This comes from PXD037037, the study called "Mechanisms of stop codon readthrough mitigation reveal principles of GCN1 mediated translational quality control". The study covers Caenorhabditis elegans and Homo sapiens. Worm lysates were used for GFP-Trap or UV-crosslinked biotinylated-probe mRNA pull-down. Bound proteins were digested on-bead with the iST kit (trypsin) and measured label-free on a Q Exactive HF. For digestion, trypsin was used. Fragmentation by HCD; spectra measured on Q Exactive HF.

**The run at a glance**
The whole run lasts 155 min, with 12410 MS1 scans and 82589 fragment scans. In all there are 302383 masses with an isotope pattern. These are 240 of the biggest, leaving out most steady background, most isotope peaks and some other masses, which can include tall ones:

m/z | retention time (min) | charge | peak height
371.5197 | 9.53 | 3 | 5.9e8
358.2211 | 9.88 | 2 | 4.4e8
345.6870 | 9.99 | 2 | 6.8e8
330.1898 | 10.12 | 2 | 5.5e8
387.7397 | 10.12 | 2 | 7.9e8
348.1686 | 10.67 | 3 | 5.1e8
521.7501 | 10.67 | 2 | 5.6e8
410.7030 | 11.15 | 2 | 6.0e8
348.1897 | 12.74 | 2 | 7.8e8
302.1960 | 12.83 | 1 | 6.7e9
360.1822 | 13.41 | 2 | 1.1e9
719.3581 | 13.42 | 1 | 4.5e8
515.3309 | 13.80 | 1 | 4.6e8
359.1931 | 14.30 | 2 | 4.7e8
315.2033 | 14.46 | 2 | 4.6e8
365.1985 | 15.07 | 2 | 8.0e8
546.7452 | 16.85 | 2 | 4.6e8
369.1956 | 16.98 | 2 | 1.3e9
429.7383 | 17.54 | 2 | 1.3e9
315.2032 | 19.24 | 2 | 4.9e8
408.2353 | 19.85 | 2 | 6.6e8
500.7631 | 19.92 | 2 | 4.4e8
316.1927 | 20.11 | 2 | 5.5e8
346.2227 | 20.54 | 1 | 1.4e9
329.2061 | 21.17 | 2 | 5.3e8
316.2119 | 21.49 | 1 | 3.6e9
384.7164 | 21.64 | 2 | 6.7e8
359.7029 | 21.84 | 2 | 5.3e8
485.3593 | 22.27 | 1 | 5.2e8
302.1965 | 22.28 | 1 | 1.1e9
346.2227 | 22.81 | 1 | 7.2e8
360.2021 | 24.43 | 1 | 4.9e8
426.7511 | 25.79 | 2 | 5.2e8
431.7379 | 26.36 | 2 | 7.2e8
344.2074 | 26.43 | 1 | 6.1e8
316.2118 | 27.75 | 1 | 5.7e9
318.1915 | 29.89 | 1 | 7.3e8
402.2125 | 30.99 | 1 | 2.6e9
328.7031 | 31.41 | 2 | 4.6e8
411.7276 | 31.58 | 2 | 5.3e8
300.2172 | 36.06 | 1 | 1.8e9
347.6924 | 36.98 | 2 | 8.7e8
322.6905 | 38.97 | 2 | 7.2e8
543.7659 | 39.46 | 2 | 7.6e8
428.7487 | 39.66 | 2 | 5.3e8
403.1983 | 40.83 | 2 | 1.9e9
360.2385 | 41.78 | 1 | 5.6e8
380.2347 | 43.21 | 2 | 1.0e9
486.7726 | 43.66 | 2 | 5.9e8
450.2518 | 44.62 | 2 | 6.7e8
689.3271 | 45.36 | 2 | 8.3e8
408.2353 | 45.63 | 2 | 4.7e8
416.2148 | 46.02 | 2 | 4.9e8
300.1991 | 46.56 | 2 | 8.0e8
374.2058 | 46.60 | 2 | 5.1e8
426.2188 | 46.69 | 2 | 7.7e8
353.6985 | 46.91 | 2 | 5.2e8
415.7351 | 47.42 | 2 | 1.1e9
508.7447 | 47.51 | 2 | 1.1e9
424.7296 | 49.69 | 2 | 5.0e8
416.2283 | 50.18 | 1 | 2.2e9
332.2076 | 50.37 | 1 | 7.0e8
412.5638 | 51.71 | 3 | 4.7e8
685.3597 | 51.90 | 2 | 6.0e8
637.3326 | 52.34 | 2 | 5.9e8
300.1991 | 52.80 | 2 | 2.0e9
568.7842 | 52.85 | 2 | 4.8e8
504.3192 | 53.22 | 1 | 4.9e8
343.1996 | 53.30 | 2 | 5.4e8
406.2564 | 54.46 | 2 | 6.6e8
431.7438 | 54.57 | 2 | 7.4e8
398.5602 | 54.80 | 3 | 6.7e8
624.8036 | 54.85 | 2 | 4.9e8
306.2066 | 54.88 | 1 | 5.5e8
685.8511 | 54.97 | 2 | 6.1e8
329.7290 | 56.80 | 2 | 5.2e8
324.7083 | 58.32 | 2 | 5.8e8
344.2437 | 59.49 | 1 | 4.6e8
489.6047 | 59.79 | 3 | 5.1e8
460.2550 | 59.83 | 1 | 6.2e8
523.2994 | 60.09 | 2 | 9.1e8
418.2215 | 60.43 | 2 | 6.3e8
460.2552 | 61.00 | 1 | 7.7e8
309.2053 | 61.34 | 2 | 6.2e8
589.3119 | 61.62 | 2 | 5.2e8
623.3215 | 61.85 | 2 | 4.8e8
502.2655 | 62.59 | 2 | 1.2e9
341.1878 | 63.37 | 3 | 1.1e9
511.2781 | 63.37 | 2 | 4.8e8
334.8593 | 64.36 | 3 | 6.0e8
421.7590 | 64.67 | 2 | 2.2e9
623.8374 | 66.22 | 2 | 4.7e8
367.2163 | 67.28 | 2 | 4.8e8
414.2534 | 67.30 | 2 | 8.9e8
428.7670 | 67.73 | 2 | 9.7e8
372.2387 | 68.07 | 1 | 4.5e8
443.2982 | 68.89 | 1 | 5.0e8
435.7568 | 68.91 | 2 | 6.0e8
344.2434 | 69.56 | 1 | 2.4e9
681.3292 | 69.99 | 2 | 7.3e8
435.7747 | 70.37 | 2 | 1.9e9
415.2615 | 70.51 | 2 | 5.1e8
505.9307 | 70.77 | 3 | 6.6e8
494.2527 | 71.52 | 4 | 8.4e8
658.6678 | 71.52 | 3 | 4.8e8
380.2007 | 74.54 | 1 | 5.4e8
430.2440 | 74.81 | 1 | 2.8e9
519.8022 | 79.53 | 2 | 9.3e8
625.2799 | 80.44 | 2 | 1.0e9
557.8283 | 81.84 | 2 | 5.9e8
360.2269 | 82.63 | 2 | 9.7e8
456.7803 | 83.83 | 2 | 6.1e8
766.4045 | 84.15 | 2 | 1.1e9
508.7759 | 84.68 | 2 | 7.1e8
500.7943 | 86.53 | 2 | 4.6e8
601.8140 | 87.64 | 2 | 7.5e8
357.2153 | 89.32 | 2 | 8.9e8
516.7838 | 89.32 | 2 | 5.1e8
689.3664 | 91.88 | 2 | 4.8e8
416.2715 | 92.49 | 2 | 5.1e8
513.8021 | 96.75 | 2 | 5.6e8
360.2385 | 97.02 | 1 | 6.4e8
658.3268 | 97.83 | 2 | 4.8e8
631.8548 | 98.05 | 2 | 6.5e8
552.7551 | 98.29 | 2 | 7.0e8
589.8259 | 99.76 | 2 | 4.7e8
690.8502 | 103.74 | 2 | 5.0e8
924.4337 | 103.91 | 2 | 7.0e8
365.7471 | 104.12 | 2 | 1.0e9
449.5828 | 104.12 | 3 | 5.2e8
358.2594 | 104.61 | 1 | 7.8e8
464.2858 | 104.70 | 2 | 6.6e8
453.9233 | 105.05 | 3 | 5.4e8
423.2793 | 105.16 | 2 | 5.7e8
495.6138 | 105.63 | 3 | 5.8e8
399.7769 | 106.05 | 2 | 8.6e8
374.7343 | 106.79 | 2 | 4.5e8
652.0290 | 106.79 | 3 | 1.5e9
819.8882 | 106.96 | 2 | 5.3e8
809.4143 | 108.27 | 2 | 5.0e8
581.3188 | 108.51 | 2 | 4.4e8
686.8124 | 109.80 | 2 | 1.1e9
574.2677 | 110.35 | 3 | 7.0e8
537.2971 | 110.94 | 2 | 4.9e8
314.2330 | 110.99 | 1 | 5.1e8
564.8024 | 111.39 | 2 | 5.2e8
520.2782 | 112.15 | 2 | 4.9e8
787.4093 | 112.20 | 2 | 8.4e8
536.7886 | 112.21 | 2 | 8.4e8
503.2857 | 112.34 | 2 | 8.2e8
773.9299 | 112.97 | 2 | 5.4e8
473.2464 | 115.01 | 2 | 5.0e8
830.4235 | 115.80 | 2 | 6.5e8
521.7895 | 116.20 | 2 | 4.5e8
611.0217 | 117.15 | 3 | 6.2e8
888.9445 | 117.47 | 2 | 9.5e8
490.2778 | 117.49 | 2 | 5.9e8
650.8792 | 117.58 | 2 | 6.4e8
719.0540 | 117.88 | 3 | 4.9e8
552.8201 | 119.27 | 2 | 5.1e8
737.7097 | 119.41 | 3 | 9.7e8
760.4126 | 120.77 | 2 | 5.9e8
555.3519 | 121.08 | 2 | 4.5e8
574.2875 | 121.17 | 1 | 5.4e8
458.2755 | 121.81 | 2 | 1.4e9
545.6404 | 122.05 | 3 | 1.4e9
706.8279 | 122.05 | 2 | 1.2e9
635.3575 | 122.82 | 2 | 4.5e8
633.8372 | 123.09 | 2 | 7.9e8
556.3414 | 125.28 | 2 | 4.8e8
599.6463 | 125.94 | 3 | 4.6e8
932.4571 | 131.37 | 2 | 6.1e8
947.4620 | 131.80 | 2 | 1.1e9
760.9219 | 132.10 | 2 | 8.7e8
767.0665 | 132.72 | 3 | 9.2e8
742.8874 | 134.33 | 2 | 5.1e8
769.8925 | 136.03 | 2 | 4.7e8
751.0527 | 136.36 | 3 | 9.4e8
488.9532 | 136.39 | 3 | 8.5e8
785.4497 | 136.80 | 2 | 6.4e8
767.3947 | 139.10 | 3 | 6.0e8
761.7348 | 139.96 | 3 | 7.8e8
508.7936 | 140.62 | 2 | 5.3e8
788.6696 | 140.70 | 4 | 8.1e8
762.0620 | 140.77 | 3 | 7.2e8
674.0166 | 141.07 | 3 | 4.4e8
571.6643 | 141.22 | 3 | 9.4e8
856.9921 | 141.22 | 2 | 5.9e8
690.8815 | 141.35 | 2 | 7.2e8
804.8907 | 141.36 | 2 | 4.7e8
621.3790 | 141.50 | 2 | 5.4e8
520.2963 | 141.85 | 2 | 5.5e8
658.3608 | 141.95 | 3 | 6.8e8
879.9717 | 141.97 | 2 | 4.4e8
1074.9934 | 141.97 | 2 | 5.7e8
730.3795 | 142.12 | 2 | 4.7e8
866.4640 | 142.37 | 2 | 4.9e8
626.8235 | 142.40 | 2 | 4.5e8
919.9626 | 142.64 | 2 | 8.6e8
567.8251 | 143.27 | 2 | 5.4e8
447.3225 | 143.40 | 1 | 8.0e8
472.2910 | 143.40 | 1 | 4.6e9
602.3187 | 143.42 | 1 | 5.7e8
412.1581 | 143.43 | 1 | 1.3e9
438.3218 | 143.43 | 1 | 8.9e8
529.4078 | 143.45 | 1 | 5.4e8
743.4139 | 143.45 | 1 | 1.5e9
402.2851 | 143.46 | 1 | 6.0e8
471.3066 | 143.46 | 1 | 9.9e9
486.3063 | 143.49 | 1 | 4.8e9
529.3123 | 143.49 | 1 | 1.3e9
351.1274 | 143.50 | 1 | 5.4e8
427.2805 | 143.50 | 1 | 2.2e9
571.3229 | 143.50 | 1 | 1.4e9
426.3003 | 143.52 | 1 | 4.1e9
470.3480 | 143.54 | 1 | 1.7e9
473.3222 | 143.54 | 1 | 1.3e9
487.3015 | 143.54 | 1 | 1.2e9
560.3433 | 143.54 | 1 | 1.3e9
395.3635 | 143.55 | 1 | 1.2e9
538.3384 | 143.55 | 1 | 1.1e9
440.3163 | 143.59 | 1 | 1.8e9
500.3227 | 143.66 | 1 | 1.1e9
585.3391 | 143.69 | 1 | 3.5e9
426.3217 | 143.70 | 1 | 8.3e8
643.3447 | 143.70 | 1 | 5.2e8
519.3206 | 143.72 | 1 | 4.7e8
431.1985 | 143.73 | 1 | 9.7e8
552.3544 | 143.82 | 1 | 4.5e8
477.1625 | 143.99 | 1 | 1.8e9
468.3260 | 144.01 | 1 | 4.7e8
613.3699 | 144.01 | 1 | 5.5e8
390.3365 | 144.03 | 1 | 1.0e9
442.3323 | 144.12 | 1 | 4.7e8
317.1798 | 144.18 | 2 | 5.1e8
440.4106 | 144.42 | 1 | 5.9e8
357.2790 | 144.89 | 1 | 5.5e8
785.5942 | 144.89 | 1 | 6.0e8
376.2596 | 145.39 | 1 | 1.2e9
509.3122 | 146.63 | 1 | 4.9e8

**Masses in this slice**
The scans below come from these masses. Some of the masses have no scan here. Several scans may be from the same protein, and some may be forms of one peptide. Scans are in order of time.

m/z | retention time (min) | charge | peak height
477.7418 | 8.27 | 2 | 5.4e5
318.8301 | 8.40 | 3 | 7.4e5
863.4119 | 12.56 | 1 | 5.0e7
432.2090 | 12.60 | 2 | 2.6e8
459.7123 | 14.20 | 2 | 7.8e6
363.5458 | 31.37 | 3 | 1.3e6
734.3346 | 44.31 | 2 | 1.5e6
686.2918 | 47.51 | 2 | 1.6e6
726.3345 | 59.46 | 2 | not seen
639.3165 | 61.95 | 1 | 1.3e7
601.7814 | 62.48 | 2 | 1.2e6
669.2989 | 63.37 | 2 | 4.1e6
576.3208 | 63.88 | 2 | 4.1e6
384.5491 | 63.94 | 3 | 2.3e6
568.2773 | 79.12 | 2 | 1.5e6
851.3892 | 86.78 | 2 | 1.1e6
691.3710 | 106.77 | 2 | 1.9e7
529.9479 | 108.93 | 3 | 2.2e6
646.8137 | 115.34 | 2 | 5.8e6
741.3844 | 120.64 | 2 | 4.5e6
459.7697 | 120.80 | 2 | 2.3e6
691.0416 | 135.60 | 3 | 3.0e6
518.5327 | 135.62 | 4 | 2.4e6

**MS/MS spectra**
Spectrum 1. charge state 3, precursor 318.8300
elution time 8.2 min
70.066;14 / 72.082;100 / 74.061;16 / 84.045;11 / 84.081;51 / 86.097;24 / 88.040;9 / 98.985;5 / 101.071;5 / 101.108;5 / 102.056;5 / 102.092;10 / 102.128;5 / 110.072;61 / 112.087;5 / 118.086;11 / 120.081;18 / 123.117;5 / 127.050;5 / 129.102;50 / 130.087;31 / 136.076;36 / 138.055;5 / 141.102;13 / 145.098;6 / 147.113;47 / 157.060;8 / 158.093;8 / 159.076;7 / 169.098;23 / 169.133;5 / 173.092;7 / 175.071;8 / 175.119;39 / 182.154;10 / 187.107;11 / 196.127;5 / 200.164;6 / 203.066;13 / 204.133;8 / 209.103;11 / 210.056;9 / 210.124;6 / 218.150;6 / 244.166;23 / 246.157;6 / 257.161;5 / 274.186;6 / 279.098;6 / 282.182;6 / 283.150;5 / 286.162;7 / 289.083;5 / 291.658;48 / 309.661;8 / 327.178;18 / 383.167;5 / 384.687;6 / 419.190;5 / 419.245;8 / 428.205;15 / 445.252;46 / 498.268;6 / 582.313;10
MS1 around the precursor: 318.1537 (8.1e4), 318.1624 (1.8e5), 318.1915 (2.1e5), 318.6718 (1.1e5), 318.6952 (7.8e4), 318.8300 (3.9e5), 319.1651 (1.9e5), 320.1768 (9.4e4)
Match: VSDAHGNVR
Certainty: 0.99
From: Protein unc-112 (unc-112, Q18685)
Peak identities:
* 72.082 = imm V
* 88.040 = imm D
* 110.072 = imm H
* 112.087 = imm R-NH3
* 158.093 = y1-NH3
* 169.098 = b2-H2O
* 175.071 = internal SD-CO
* 175.119 = y1
* 187.107 = b2
* 203.066 = internal SD
* 209.103 = internal AH
* 257.161 = y2-NH3
* 274.186 = y2
* 283.150 = y5-NH3^2+
* 291.658 = y5^2+
* 327.178 = y6^2+
* 384.687 = y7^2+
* 428.205 = y8^2+
* 445.252 = y4
* 582.313 = y5

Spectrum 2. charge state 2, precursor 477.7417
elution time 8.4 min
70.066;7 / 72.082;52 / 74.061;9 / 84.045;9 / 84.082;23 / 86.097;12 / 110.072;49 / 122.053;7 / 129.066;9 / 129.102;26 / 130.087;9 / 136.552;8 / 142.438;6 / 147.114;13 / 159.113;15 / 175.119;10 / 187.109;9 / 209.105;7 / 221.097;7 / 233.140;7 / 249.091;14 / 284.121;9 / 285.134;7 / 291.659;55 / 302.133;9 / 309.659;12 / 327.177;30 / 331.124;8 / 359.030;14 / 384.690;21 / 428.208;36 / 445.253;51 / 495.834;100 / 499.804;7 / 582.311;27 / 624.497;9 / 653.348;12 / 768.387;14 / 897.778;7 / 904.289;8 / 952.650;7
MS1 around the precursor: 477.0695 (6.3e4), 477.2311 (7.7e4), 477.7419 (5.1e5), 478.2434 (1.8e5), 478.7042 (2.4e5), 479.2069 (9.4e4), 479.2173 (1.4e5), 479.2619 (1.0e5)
The same neutral mass as scan 1, at another charge and at about the same time. Recurring here: that scan's b2, y1, y4, y5, y5^2+, y6^2+, y7^2+ and y8^2+.
Match: VSDAHGNVR
Certainty: 0.99
From: Protein unc-112 (unc-112, Q18685)
Peak identities:
* 72.082 = imm V
* 110.072 = imm H
* 159.113 = a2
* 175.119 = y1
* 187.109 = b2
* 209.105 = internal AH
* 284.121 = b3-H2O
* 291.659 = y5^2+
* 302.133 = b3
* 327.177 = y6^2+
* 384.690 = y7^2+
* 428.208 = y8^2+
* 445.253 = y4
* 582.311 = y5
* 653.348 = y6

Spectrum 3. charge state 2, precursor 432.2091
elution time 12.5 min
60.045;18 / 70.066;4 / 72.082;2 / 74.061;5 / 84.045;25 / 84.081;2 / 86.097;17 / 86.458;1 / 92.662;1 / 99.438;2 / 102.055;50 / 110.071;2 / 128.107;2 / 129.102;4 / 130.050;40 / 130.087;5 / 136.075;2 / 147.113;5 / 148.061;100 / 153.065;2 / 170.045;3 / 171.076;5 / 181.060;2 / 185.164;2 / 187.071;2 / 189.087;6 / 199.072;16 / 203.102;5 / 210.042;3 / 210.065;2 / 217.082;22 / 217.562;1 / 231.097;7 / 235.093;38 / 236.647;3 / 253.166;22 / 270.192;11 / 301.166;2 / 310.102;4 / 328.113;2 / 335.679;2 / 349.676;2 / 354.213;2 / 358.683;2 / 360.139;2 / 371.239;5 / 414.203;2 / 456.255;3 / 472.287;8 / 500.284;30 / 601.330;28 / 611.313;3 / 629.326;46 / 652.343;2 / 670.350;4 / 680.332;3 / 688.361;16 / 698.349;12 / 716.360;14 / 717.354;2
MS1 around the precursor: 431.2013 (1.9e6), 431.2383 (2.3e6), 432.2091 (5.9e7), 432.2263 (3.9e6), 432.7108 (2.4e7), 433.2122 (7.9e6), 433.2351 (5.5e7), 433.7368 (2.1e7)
Match: LRTEESE
Certainty: 0.98
From: 60S ribosomal protein L32 (rpl-32, Q22716)
Peak identities:
* 60.045 = imm S
* 74.061 = imm T
* 84.045 = imm E-H2O
* 86.097 = imm L/I
* 102.055 = imm E
* 130.050 = y1-H2O
* 148.061 = y1
* 203.102 = internal TE-CO
* 217.082 = y2-H2O
* 231.097 = internal TE
* 235.093 = y2
* 253.166 = b2-NH3
* 270.192 = b2
* 349.676 = b6-H2O^2+
* 354.213 = b3-NH3
* 358.683 = b6^2+
* 360.139 = internal TEE
* 371.239 = b3
* 472.287 = a4
* 500.284 = b4
* 601.330 = a5
* 611.313 = b5-H2O
* 629.326 = b5
* 688.361 = a6
* 698.349 = b6-H2O
* 716.360 = b6

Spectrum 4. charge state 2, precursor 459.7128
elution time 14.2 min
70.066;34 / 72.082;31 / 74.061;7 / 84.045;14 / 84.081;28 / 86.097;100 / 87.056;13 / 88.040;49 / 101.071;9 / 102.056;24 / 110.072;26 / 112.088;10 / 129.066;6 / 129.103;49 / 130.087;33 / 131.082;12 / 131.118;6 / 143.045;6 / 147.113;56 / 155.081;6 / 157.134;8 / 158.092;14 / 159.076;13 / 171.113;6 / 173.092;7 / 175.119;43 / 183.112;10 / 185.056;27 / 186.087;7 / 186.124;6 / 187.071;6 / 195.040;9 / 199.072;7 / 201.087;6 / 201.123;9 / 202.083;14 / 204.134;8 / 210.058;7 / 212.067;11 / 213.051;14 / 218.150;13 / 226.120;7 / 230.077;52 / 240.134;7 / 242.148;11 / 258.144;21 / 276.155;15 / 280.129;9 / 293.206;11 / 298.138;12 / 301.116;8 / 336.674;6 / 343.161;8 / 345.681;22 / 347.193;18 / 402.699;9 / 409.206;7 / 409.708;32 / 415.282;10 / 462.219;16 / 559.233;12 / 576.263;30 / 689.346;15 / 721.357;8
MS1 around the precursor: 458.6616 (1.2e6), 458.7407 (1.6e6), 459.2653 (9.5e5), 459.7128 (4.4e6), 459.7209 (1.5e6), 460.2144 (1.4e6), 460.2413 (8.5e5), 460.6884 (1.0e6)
Match: DNINDAEK
Certainty: 0.99
From: ABC transporter domain-containing protein (abcf-3, Q20306)
Peak identities:
* 84.045 = imm E-H2O
* 84.081 = imm K-NH3
* 86.097 = imm L/I
* 87.056 = imm N
* 88.040 = a1
* 102.056 = imm E
* 129.103 = y1-H2O
* 130.087 = y1-NH3
* 147.113 = y1
* 159.076 = internal DA-CO
* 173.092 = internal AE-CO
* 187.071 = internal DA
* 201.087 = internal AE
* 202.083 = a2
* 212.067 = b2-H2O
* 213.051 = b2-NH3
* 230.077 = b2
* 258.144 = y2-H2O
* 276.155 = y2
* 301.116 = internal NDA
* 343.161 = b3
* 347.193 = y3
* 462.219 = y4
* 559.233 = y5-NH3
* 576.263 = y5
* 689.346 = y6

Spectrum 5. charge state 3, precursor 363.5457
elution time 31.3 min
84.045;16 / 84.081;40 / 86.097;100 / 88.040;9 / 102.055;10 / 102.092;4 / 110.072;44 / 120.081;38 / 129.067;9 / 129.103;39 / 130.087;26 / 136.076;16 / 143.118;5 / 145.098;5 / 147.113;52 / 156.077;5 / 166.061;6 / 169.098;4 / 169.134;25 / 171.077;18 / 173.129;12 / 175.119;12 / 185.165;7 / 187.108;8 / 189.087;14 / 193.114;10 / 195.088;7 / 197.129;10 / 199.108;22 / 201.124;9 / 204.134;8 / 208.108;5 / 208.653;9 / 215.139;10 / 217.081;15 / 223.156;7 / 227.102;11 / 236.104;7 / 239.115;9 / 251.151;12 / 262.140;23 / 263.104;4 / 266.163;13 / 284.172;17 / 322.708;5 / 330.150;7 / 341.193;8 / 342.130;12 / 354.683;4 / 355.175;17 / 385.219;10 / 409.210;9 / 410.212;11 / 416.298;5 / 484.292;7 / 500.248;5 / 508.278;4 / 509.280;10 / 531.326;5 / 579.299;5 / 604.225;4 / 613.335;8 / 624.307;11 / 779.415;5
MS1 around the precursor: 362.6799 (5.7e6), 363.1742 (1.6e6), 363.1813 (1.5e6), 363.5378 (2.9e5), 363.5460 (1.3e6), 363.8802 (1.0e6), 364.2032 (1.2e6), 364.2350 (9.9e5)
Match: PVLSLTHHGK
Certainty: 0.99
From: Proton-coupled zinc antiporter SLC30A9, mitochondrial (slc-30a9, Q3V5J4)
Peak identities:
* 84.081 = imm K-NH3
* 86.097 = imm L/I
* 110.072 = imm H
* 129.103 = y1-H2O
* 130.087 = y1-NH3
* 147.113 = y1
* 169.134 = a2
* 187.108 = y2-NH3
* 197.129 = b2
* 204.134 = y2
* 341.193 = y3
* 579.299 = y5
* 779.415 = y7

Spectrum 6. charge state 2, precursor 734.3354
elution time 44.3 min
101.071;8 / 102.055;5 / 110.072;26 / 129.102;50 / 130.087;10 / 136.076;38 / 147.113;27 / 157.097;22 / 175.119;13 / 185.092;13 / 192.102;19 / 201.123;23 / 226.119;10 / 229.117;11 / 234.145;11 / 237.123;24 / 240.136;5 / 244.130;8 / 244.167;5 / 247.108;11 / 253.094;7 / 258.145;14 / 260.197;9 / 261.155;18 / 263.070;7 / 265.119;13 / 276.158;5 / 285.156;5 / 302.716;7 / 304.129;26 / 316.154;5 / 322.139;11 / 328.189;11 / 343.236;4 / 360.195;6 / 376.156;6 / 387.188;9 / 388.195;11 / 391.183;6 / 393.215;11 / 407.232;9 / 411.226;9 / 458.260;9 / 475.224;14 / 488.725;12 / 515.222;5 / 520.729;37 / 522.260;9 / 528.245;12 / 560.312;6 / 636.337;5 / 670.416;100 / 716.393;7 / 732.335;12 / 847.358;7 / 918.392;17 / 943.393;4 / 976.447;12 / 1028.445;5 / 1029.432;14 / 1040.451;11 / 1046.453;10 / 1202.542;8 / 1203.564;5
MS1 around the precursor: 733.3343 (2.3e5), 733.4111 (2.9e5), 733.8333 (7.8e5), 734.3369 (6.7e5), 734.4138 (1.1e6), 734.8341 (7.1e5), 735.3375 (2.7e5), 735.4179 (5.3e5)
Match: YTGVQADGFHDEK isolated at M+1
Certainty: 0.90
From: Large ribosomal subunit protein mL41 (mrpl-41, P90993)
Peak identities:
* 101.071 = imm Q
* 102.055 = imm E
* 110.072 = imm H
* 129.102 = y1-H2O
* 130.087 = y1-NH3
* 136.076 = imm Y
* 147.113 = y1
* 237.123 = a2
* 247.108 = b2-H2O
* 258.145 = y2-H2O
* 265.119 = b2
* 276.158 = y2
* 285.156 = internal GVQ
* 304.129 = b3-H2O
* 322.139 = b3
* 391.183 = y3
* 515.222 = y9-NH3^2+
* 528.245 = y4
* 732.335 = y6
* 847.358 = y7
* 918.392 = y8
* 1028.445 = y9-H2O
* 1029.432 = y9-NH3
* 1046.453 = y9
* 1202.542 = y11

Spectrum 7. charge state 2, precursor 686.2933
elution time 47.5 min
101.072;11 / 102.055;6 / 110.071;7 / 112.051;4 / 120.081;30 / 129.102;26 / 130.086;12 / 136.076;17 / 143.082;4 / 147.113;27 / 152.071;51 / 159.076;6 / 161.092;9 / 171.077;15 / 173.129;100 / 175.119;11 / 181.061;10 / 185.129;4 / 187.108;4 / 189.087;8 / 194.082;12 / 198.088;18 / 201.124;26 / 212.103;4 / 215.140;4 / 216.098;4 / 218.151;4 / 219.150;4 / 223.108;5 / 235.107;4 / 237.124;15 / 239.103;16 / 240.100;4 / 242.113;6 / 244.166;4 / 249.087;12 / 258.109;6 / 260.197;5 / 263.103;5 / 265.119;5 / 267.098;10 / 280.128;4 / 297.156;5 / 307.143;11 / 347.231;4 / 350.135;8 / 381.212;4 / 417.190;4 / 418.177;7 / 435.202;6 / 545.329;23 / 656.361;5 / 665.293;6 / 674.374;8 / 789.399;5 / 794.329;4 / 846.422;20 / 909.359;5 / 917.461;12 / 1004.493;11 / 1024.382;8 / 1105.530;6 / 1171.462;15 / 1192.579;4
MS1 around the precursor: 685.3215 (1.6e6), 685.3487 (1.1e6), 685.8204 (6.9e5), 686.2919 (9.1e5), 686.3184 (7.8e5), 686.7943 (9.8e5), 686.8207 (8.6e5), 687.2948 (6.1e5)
Match: TVFDDETEQC(+57.02)K
Certainty: 0.99
From: AbLIM_anchor domain-containing protein (C30F12.5, H2KZ48)
Peak identities:
* 101.072 = imm Q
* 102.055 = imm E
* 120.081 = imm F
* 129.102 = y1-H2O
* 130.086 = y1-NH3
* 147.113 = y1
* 173.129 = a2
* 201.124 = b2
* 307.143 = y2
* 417.190 = y3-H2O
* 418.177 = y3-NH3
* 435.202 = y3
* 665.293 = y5
* 794.329 = y6
* 909.359 = y7
* 1024.382 = y8
* 1171.462 = y9

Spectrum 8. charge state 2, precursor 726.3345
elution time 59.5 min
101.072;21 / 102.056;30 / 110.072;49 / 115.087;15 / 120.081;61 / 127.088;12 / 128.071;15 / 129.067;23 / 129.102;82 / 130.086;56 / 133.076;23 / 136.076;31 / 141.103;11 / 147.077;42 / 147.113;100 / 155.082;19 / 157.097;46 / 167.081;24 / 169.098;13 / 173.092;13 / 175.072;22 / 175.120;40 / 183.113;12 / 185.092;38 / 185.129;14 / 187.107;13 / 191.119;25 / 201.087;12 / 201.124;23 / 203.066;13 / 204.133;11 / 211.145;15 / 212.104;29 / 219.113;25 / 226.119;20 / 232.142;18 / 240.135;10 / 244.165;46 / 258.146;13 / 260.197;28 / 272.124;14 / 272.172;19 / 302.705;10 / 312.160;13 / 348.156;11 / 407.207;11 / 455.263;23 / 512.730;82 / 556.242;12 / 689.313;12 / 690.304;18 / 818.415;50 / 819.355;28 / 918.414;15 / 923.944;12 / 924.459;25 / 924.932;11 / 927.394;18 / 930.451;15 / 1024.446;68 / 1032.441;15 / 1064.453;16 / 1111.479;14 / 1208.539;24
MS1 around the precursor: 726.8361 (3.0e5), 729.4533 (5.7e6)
Match: GVSPSPGAYNDTMR
Certainty: 0.99
From: Protein unc-112 (unc-112, Q18685)
Peak identities:
* 129.102 = a2
* 136.076 = imm Y
* 157.097 = b2
* 175.120 = y1
* 226.119 = b3-H2O
* 272.124 = internal SPS
* 407.207 = y3
* 512.730 = y9^2+
* 556.242 = y10^2+
* 689.313 = y13-NH3^2+
* 927.394 = y8
* 1024.446 = y9
* 1111.479 = y10
* 1208.539 = y11

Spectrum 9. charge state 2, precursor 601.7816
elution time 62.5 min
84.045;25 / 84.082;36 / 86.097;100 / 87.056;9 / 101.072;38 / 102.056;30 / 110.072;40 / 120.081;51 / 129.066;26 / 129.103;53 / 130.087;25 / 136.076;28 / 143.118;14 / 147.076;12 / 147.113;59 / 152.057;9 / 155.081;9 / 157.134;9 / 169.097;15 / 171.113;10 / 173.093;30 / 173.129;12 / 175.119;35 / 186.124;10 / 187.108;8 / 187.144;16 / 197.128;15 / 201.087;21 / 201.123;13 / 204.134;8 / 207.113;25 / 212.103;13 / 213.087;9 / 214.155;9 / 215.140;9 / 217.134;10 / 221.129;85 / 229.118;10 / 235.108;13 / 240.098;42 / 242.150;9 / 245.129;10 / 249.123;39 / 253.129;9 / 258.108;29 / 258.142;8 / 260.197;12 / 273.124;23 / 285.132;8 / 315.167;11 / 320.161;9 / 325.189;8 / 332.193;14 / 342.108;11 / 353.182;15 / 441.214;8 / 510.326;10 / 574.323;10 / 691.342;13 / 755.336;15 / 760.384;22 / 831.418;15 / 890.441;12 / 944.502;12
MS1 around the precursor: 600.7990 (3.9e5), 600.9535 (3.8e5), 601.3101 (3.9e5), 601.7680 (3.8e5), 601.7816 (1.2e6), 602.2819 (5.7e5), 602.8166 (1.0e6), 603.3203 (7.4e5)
Match: TFAQGADAM(+15.99)FK
Certainty: 0.99
From: PX domain-containing protein (snx-6, D9PTP5)
Peak identities:
* 84.045 = imm Q-NH3
* 84.082 = imm K-NH3
* 101.072 = imm Q
* 120.081 = imm F
* 129.103 = y1-H2O
* 130.087 = y1-NH3
* 147.113 = y1
* 221.129 = a2
* 249.123 = b2
* 258.108 = internal ADA
* 320.161 = b3
* 441.214 = y3
* 691.342 = y7-CH4SO
* 755.336 = y7
* 890.441 = y9-CH4SO

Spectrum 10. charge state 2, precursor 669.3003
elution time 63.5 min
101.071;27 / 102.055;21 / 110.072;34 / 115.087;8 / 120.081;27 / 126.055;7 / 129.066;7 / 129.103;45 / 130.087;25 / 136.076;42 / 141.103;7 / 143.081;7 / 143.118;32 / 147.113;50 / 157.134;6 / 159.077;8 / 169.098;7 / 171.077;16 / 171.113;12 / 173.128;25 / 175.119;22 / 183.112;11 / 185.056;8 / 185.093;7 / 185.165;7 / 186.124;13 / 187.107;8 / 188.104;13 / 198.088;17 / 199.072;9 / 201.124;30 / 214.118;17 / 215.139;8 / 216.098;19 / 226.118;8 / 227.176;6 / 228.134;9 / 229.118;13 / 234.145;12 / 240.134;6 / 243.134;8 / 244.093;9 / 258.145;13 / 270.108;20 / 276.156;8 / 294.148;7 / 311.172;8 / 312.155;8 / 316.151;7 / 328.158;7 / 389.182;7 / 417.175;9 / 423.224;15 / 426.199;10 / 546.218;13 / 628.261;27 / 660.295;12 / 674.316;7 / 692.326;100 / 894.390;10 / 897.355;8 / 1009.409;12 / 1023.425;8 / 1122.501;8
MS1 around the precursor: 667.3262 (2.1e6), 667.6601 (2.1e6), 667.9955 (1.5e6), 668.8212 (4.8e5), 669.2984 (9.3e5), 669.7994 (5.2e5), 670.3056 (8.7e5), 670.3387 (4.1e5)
Match: QSLDSDPGDFEK
Certainty: 0.99
From: ANK_REP_REGION domain-containing protein (CELE_R31.2, Q22015)
Peak identities:
* 101.071 = a1
* 102.055 = imm E
* 120.081 = imm F
* 129.103 = y1-H2O
* 130.087 = y1-NH3
* 147.113 = y1
* 173.128 = internal SL-CO
* 183.112 = internal SL-H2O
* 188.104 = a2
* 198.088 = b2-H2O
* 199.072 = b2-NH3
* 201.124 = internal SL
* 216.098 = b2
* 229.118 = internal LD
* 258.145 = y2-H2O
* 270.108 = internal DPG
* 276.156 = y2
* 311.172 = b3-H2O
* 312.155 = b3-NH3
* 316.151 = internal SLD
* 417.175 = internal PGDF
* 423.224 = y3
* 426.199 = b4-H2O
* 546.218 = internal PGDFE
* 628.261 = b6-H2O
* 660.295 = precursor-H2O^2+
* 674.316 = y6-H2O
* 692.326 = y6
* 894.390 = y8
* 897.355 = b9-H2O
* 1009.409 = y9
* 1122.501 = y10

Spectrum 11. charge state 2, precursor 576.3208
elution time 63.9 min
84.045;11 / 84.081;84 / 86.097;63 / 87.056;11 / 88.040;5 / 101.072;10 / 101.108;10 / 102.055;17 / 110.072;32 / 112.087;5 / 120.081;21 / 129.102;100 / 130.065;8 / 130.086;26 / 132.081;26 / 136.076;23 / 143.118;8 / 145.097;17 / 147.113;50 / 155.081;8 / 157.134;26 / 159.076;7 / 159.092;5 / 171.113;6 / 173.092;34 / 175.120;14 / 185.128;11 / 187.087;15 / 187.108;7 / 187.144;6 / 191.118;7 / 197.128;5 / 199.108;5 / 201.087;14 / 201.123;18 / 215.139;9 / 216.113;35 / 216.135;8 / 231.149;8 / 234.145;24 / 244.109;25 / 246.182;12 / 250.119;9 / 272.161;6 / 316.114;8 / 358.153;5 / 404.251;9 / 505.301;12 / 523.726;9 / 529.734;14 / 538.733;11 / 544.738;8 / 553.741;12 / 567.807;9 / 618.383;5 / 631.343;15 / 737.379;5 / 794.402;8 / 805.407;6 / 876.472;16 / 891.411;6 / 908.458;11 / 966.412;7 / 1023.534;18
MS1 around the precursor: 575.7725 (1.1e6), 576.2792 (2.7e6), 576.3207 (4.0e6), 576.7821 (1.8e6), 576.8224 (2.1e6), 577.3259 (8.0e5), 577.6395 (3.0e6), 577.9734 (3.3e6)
Match: KFEEITGLSK
Certainty: 0.99
From: PX domain-containing protein (snx-6, D9PTP5)
Peak identities:
* 84.045 = imm E-H2O
* 84.081 = imm K-NH3
* 86.097 = imm L/I
* 101.108 = a1
* 102.055 = imm E
* 120.081 = imm F
* 129.102 = y1-H2O
* 130.086 = y1-NH3
* 147.113 = y1
* 216.135 = y2-H2O
* 234.145 = y2
* 272.161 = internal ITG
* 404.251 = y4
* 505.301 = y5
* 567.807 = precursor-NH3^2+
* 618.383 = y6
* 805.407 = b7
* 876.472 = y8
* 1023.534 = y9

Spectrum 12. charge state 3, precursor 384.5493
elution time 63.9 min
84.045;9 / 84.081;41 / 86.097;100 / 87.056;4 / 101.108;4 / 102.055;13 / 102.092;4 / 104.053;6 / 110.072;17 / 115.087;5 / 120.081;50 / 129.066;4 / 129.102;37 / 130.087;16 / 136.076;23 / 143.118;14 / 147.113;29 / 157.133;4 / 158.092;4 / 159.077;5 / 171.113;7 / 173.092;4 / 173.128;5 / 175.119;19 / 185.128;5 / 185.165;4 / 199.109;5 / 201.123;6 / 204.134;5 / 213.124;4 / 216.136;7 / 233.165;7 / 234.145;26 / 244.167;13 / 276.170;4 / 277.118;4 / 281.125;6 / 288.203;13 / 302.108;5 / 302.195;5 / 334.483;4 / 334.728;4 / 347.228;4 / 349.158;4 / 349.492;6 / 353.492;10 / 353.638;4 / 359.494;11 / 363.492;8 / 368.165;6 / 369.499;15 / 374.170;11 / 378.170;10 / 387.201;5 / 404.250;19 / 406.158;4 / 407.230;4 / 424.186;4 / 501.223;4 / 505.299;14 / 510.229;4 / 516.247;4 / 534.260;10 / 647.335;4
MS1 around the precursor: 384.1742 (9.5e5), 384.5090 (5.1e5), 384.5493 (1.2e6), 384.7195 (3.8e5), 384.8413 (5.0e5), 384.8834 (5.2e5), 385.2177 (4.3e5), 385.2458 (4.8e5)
Same neutral mass as scan 11, at another charge and at about the same time. Shared peaks include that scan's y1, y2, y4 and y5.
Match: KFEEITGLSK
Certainty: 0.99
From: PX domain-containing protein (snx-6, D9PTP5)
Peak identities:
* 84.045 = imm E-H2O
* 84.081 = imm K-NH3
* 86.097 = imm L/I
* 101.108 = a1
* 102.055 = imm E
* 120.081 = imm F
* 129.102 = y1-H2O
* 130.087 = y1-NH3
* 143.118 = internal GL-CO
* 147.113 = y1
* 159.077 = internal TG
* 171.113 = internal GL
* 173.128 = internal LS-CO
* 201.123 = internal LS
* 216.136 = y2-H2O
* 234.145 = y2
* 276.170 = b2
* 277.118 = internal FE
* 347.228 = y3
* 387.201 = b3-H2O
* 404.250 = y4
* 406.158 = internal FEE
* 505.299 = y5
* 516.247 = b4-H2O
* 534.260 = b4
* 647.335 = b5

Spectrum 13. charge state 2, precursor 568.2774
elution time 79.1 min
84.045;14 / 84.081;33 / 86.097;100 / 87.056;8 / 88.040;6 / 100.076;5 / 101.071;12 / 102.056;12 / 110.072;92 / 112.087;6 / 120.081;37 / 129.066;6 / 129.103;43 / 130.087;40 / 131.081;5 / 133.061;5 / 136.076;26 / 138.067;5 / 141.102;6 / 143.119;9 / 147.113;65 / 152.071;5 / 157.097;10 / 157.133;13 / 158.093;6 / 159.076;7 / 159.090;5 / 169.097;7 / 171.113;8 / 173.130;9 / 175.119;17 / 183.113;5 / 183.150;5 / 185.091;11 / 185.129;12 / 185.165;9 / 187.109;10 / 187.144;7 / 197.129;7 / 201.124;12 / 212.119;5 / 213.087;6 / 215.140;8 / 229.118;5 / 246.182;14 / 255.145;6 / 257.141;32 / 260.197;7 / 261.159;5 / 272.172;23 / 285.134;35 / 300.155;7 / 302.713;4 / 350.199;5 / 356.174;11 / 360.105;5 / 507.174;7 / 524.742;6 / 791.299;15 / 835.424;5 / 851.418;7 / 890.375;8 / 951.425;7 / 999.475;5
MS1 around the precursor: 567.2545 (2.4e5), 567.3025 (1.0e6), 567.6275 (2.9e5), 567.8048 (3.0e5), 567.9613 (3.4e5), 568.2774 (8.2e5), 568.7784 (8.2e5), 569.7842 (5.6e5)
Match: HFFDEDVVK
Certainty: 0.98
From: E3 ubiquitin-protein ligase ubr-1 (ubr-1, P91133)
Peak identities:
* 84.045 = imm E-H2O
* 84.081 = imm K-NH3
* 88.040 = imm D
* 102.056 = imm E
* 110.072 = imm H
* 120.081 = imm F
* 129.103 = y1-H2O
* 130.087 = y1-NH3
* 147.113 = y1
* 246.182 = y2
* 257.141 = a2
* 285.134 = b2
* 360.105 = internal DED
* 507.174 = internal FDED
* 791.299 = b6
* 851.418 = y7
* 890.375 = b7

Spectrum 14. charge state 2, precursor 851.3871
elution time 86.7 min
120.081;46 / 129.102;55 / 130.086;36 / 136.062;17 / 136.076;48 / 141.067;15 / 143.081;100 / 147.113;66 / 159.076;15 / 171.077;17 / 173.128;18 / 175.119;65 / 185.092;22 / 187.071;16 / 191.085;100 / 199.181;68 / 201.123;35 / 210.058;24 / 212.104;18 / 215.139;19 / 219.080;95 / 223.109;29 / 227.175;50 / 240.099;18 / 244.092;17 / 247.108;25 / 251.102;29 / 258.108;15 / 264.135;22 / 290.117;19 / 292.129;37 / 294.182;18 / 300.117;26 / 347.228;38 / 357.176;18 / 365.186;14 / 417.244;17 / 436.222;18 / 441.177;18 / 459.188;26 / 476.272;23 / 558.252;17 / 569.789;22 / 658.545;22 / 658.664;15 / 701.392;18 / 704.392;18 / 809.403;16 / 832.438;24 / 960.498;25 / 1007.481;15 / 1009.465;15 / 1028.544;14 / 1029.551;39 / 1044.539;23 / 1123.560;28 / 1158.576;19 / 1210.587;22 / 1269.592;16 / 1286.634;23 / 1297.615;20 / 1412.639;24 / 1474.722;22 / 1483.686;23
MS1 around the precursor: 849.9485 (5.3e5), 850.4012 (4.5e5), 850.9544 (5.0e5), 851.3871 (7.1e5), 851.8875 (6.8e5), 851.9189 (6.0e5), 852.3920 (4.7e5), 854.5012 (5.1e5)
Match: SMADSSYQQEVESIK
Certainty: 0.99
From: Protein unc-112 (unc-112, Q18685)
Peak identities:
* 129.102 = y1-H2O
* 130.086 = y1-NH3
* 136.076 = imm Y
* 147.113 = y1
* 191.085 = a2
* 219.080 = b2
* 290.117 = b3
* 347.228 = y3
* 357.176 = internal QEV
* 476.272 = y4
* 832.438 = y7
* 960.498 = y8
* 1123.560 = y9
* 1210.587 = y10
* 1297.615 = y11
* 1412.639 = y12
* 1483.686 = y13

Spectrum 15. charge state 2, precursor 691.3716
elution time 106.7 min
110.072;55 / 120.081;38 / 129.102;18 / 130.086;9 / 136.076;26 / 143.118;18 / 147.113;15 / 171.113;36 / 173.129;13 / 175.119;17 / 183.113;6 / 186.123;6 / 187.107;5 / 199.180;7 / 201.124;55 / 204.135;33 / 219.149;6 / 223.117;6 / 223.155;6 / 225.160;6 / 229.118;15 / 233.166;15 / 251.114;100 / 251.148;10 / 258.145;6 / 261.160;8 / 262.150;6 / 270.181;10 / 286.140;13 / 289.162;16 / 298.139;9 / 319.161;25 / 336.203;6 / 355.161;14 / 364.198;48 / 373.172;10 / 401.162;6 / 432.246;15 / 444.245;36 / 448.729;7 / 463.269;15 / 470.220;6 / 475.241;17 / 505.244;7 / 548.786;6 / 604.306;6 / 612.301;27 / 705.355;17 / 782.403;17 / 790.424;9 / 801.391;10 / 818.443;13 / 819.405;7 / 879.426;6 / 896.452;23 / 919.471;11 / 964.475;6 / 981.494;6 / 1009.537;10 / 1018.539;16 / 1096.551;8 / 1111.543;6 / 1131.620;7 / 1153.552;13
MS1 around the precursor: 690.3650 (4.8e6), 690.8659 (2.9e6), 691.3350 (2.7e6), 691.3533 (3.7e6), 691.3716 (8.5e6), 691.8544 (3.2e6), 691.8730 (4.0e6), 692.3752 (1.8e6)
Match: (+42.01)-AHLVEGTSIIDGK
Certainty: 0.99
From: Protein unc-112 (unc-112, Q18685)
Peak identities:
* 110.072 = imm H
* 129.102 = y1-H2O
* 130.086 = y1-NH3
* 147.113 = y1
* 186.123 = y2-H2O
* 187.107 = y2-NH3
* 204.135 = y2
* 223.117 = a2
* 251.114 = b2
* 286.140 = internal VEG
* 319.161 = y3
* 336.203 = a3
* 364.198 = b3
* 432.246 = y4
* 463.269 = b4
* 790.424 = y8
* 819.405 = b8-H2O
* 919.471 = y9
* 1018.539 = y10
* 1131.620 = y11

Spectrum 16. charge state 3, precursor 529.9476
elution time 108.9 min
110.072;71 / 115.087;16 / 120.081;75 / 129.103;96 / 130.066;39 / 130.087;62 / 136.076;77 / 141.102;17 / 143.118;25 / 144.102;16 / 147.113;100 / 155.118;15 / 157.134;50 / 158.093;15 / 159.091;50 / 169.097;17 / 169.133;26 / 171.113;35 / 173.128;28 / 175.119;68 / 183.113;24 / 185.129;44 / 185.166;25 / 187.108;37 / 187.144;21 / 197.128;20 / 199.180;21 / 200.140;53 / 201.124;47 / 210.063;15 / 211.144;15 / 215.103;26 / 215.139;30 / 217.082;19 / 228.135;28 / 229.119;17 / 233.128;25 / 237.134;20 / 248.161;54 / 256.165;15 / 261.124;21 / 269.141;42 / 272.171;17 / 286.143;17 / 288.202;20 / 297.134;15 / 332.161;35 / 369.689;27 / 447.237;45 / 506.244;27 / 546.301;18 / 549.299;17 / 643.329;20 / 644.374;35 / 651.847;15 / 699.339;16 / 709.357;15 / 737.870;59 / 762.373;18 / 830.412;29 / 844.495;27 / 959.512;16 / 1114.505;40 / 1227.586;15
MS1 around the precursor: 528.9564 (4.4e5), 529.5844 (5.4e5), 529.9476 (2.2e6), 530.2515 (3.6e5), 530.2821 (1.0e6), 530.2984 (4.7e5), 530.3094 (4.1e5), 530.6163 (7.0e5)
Match: LGDEIDRIEGEITK
Certainty: 0.90
From: Proton-coupled zinc antiporter SLC30A9, mitochondrial (slc-30a9, Q3V5J4)
Peak identities:
* 129.103 = y1-H2O
* 130.087 = y1-NH3
* 143.118 = a2
* 147.113 = y1
* 171.113 = b2
* 237.134 = y4-NH3^2+
* 248.161 = y2
* 286.143 = b3
* 643.329 = y11-NH3^2+
* 651.847 = y11^2+
* 709.357 = y12^2+
* 737.870 = y13^2+
* 1227.586 = b11

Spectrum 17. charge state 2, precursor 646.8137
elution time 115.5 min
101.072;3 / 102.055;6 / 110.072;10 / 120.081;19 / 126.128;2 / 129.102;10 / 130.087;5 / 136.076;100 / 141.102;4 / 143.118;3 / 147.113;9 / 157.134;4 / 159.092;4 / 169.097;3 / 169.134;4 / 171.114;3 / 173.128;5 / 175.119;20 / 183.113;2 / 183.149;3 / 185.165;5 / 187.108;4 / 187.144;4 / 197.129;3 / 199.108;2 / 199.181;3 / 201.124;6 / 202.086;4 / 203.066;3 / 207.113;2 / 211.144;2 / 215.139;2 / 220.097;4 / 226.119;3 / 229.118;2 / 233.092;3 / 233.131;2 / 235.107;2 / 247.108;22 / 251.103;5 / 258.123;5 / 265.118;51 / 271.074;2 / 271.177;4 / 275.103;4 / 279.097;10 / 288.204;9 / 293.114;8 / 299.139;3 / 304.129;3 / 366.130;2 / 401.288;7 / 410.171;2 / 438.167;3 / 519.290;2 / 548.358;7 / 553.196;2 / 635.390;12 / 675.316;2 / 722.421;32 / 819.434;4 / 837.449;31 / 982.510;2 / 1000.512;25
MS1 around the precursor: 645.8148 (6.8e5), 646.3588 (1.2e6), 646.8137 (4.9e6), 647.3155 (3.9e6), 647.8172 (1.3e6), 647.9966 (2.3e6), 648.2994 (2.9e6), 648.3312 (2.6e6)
Match: EYYDSSFILR
Certainty: 0.99
From: Failed axon connections homolog (faxc-2, Q9NAG5)
Peak identities:
* 102.055 = a1
* 120.081 = imm F
* 136.076 = imm Y
* 175.119 = y1
* 203.066 = internal DS
* 207.113 = internal SF-CO
* 235.107 = internal SF
* 251.103 = internal YD-CO
* 265.118 = a2
* 271.177 = y2-NH3
* 275.103 = b2-H2O
* 279.097 = internal YD
* 288.204 = y2
* 293.114 = b2
* 366.130 = internal YDS
* 401.288 = y3
* 438.167 = b3-H2O
* 548.358 = y4
* 553.196 = b4-H2O
* 635.390 = y5
* 722.421 = y6
* 819.434 = y7-H2O
* 837.449 = y7
* 982.510 = y8-H2O
* 1000.512 = y8

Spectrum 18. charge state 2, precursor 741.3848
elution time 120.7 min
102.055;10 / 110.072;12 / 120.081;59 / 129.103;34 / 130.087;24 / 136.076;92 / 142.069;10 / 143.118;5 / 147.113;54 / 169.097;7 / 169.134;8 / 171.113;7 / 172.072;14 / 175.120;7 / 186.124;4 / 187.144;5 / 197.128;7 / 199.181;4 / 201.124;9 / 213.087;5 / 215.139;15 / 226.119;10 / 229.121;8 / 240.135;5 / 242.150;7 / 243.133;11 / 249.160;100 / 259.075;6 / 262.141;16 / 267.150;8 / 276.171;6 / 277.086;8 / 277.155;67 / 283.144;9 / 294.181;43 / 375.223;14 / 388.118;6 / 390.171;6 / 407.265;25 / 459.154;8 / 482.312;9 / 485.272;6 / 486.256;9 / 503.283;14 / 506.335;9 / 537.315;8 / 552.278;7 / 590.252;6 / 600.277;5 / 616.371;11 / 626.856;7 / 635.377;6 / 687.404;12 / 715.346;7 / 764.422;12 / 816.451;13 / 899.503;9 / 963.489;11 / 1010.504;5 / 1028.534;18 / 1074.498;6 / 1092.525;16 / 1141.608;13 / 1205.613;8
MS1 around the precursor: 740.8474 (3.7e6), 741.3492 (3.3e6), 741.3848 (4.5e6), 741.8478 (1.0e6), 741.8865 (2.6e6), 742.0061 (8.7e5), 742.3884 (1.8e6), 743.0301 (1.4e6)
Match: LYIEM(+15.99)EALQLDK
Certainty: 0.99
From: ABC transporter domain-containing protein (abcf-3, Q20306)
Peak identities:
* 102.055 = imm E
* 129.103 = y1-H2O
* 130.087 = y1-NH3
* 136.076 = imm Y
* 147.113 = y1
* 201.124 = internal LD-CO
* 215.139 = internal IE-CO
* 229.121 = internal LD
* 242.150 = internal LQ
* 243.133 = internal IE
* 249.160 = a2
* 259.075 = internal EM(+15.99)-H2O
* 262.141 = y2
* 277.086 = internal EM(+15.99)
* 277.155 = b2
* 375.223 = y3
* 390.171 = internal IEM(+15.99)
* 485.272 = y4-H2O
* 486.256 = y4-NH3
* 503.283 = y4
* 616.371 = y5
* 687.404 = y6
* 816.451 = y7
* 963.489 = y8
* 1028.534 = y9-CH4SO
* 1092.525 = y9
* 1141.608 = y10-CH4SO
* 1205.613 = y10

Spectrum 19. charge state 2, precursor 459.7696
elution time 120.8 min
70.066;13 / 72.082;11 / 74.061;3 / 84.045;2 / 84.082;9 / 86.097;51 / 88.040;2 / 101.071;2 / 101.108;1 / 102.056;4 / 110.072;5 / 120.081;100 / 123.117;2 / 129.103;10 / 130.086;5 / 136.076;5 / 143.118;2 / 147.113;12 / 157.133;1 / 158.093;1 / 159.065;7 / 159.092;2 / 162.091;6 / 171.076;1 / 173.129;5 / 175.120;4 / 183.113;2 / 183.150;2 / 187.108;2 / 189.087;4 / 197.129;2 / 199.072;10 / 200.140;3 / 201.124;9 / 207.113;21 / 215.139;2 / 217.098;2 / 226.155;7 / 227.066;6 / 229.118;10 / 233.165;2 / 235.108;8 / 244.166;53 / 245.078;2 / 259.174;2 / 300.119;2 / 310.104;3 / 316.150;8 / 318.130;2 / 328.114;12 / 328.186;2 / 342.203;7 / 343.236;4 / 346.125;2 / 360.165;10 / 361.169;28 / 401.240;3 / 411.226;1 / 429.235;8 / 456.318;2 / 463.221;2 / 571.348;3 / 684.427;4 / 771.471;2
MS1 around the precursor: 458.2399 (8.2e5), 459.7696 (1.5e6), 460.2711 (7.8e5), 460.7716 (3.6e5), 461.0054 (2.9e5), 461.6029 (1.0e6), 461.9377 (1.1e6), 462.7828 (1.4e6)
Match: FSIDLVPK
Certainty: 0.99
From: Rab proteins geranylgeranyltransferase component A 1 (rep-1, Q9BKQ5)
Peak identities:
* 70.066 = imm P
* 72.082 = imm V
* 84.082 = imm K-NH3
* 86.097 = imm L/I
* 88.040 = imm D
* 101.108 = imm K
* 120.081 = imm F
* 129.103 = y1-H2O
* 130.086 = y1-NH3
* 147.113 = y1
* 173.129 = internal SI-CO
* 183.113 = internal SI-H2O
* 197.129 = internal VP
* 201.124 = internal SI
* 207.113 = a2
* 217.098 = b2-H2O
* 226.155 = y2-H2O
* 229.118 = internal ID
* 235.108 = b2
* 244.166 = y2
* 316.150 = internal SID
* 328.186 = internal DLV
* 342.203 = internal IDL
* 343.236 = y3
* 429.235 = internal SIDL
* 456.318 = y4
* 463.221 = b4
* 571.348 = y5
* 684.427 = y6
* 771.471 = y7

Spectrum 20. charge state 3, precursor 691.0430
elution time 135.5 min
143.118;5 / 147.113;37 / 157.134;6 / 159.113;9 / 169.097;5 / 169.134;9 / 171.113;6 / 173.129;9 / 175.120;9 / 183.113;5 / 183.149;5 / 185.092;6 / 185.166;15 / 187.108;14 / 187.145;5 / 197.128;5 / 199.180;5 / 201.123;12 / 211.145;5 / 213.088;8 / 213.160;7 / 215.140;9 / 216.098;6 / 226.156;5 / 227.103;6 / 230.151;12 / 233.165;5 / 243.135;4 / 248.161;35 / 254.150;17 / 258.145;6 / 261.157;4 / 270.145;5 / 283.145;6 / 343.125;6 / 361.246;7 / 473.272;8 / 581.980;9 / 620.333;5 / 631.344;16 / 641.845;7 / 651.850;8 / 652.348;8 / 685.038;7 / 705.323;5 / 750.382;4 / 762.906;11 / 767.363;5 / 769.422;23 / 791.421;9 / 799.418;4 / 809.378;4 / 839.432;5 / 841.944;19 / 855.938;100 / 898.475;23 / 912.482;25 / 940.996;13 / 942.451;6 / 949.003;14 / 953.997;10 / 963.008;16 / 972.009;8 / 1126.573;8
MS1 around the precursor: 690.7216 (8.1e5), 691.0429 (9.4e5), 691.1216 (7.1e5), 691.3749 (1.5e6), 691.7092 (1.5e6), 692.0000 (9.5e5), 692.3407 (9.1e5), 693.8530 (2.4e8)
Against scan 16, this peptide measures about 483.29 Da heavier. Shared peaks include that scan's y1, y2 and y11^2+. Moved by the same mass: that scan's b3 to 769.422 (b7 here).
Match: VIDRLGDEIDRIEGEITK
Certainty: 0.99
From: Proton-coupled zinc antiporter SLC30A9, mitochondrial (slc-30a9, Q3V5J4)
Peak identities:
* 143.118 = internal LG-CO
* 147.113 = y1
* 171.113 = internal LG
* 185.166 = a2
* 187.145 = internal IT-CO
* 197.128 = internal IT-H2O
* 213.160 = b2
* 215.140 = internal IT
* 230.151 = y2-H2O
* 243.135 = internal EI
* 248.161 = y2
* 361.246 = y3
* 473.272 = y8^2+
* 581.980 = y15^3+
* 641.845 = b11^2+
* 651.850 = y11^2+
* 652.348 = y11^2+ M+1
* 685.038 = precursor-H2O^3+
* 762.906 = b13^2+
* 769.422 = b7
* 791.421 = b14^2+
* 855.938 = b15^2+
* 912.482 = b16^2+
* 953.997 = b17-H2O^2+
* 963.008 = b17^2+
* 1126.573 = b10

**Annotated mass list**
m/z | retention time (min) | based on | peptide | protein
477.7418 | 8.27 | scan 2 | VSDAHGNVR | unc-112
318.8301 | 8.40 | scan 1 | VSDAHGNVR | unc-112
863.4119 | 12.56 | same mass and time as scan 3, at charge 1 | LRTEESE | rpl-32
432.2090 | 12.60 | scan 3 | LRTEESE | rpl-32
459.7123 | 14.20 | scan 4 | DNINDAEK | abcf-3
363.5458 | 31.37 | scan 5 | PVLSLTHHGK | slc-30a9
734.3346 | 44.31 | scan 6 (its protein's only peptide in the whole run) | YTGVQADGFHDEK isolated at M+1 | mrpl-41 (rests on one peptide)
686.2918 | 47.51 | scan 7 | TVFDDETEQC(+57.02)K | C30F12.5
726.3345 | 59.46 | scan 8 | GVSPSPGAYNDTMR | unc-112
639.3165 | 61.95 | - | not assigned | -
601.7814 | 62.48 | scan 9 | TFAQGADAM(+15.99)FK | snx-6
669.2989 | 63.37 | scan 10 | QSLDSDPGDFEK | ANK_REP_REGION domain-containing protein (Q22015)
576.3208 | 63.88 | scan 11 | KFEEITGLSK | snx-6
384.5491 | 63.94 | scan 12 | KFEEITGLSK | snx-6
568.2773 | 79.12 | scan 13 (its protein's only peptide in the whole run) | HFFDEDVVK | ubr-1 (rests on one peptide)
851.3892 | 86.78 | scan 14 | SMADSSYQQEVESIK | unc-112
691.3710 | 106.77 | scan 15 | (+42.01)-AHLVEGTSIIDGK | unc-112
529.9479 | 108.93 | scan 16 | LGDEIDRIEGEITK | slc-30a9
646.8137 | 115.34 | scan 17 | EYYDSSFILR | faxc-2
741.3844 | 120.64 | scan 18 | LYIEM(+15.99)EALQLDK | abcf-3
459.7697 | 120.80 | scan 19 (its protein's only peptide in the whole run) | FSIDLVPK | rep-1 (rests on one peptide)
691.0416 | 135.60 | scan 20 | VIDRLGDEIDRIEGEITK | slc-30a9
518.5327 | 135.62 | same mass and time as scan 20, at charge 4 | VIDRLGDEIDRIEGEITK | slc-30a9

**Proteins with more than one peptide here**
- Scans 1, 2, 8, 14 and 15: 4 peptides of Protein unc-112 (unc-112, Q18685). These scans cover residues 2-14, 222-235, 510-524 and 580-588 of its 720 residues.
- Scans 4 and 18: 2 peptides of ABC transporter domain-containing protein (abcf-3, Q20306). These scans cover residues 279-286 and 296-307 of its 712 residues.
- Scans 5, 16 and 20: 3 peptides of Proton-coupled zinc antiporter SLC30A9, mitochondrial (slc-30a9, Q3V5J4). These scans cover residues 93-102 and 465-482 of its 495 residues.
- Scans 9, 11 and 12: 2 peptides of PX domain-containing protein (snx-6, D9PTP5). These scans cover residues 338-348 and 422-431 of its 478 residues.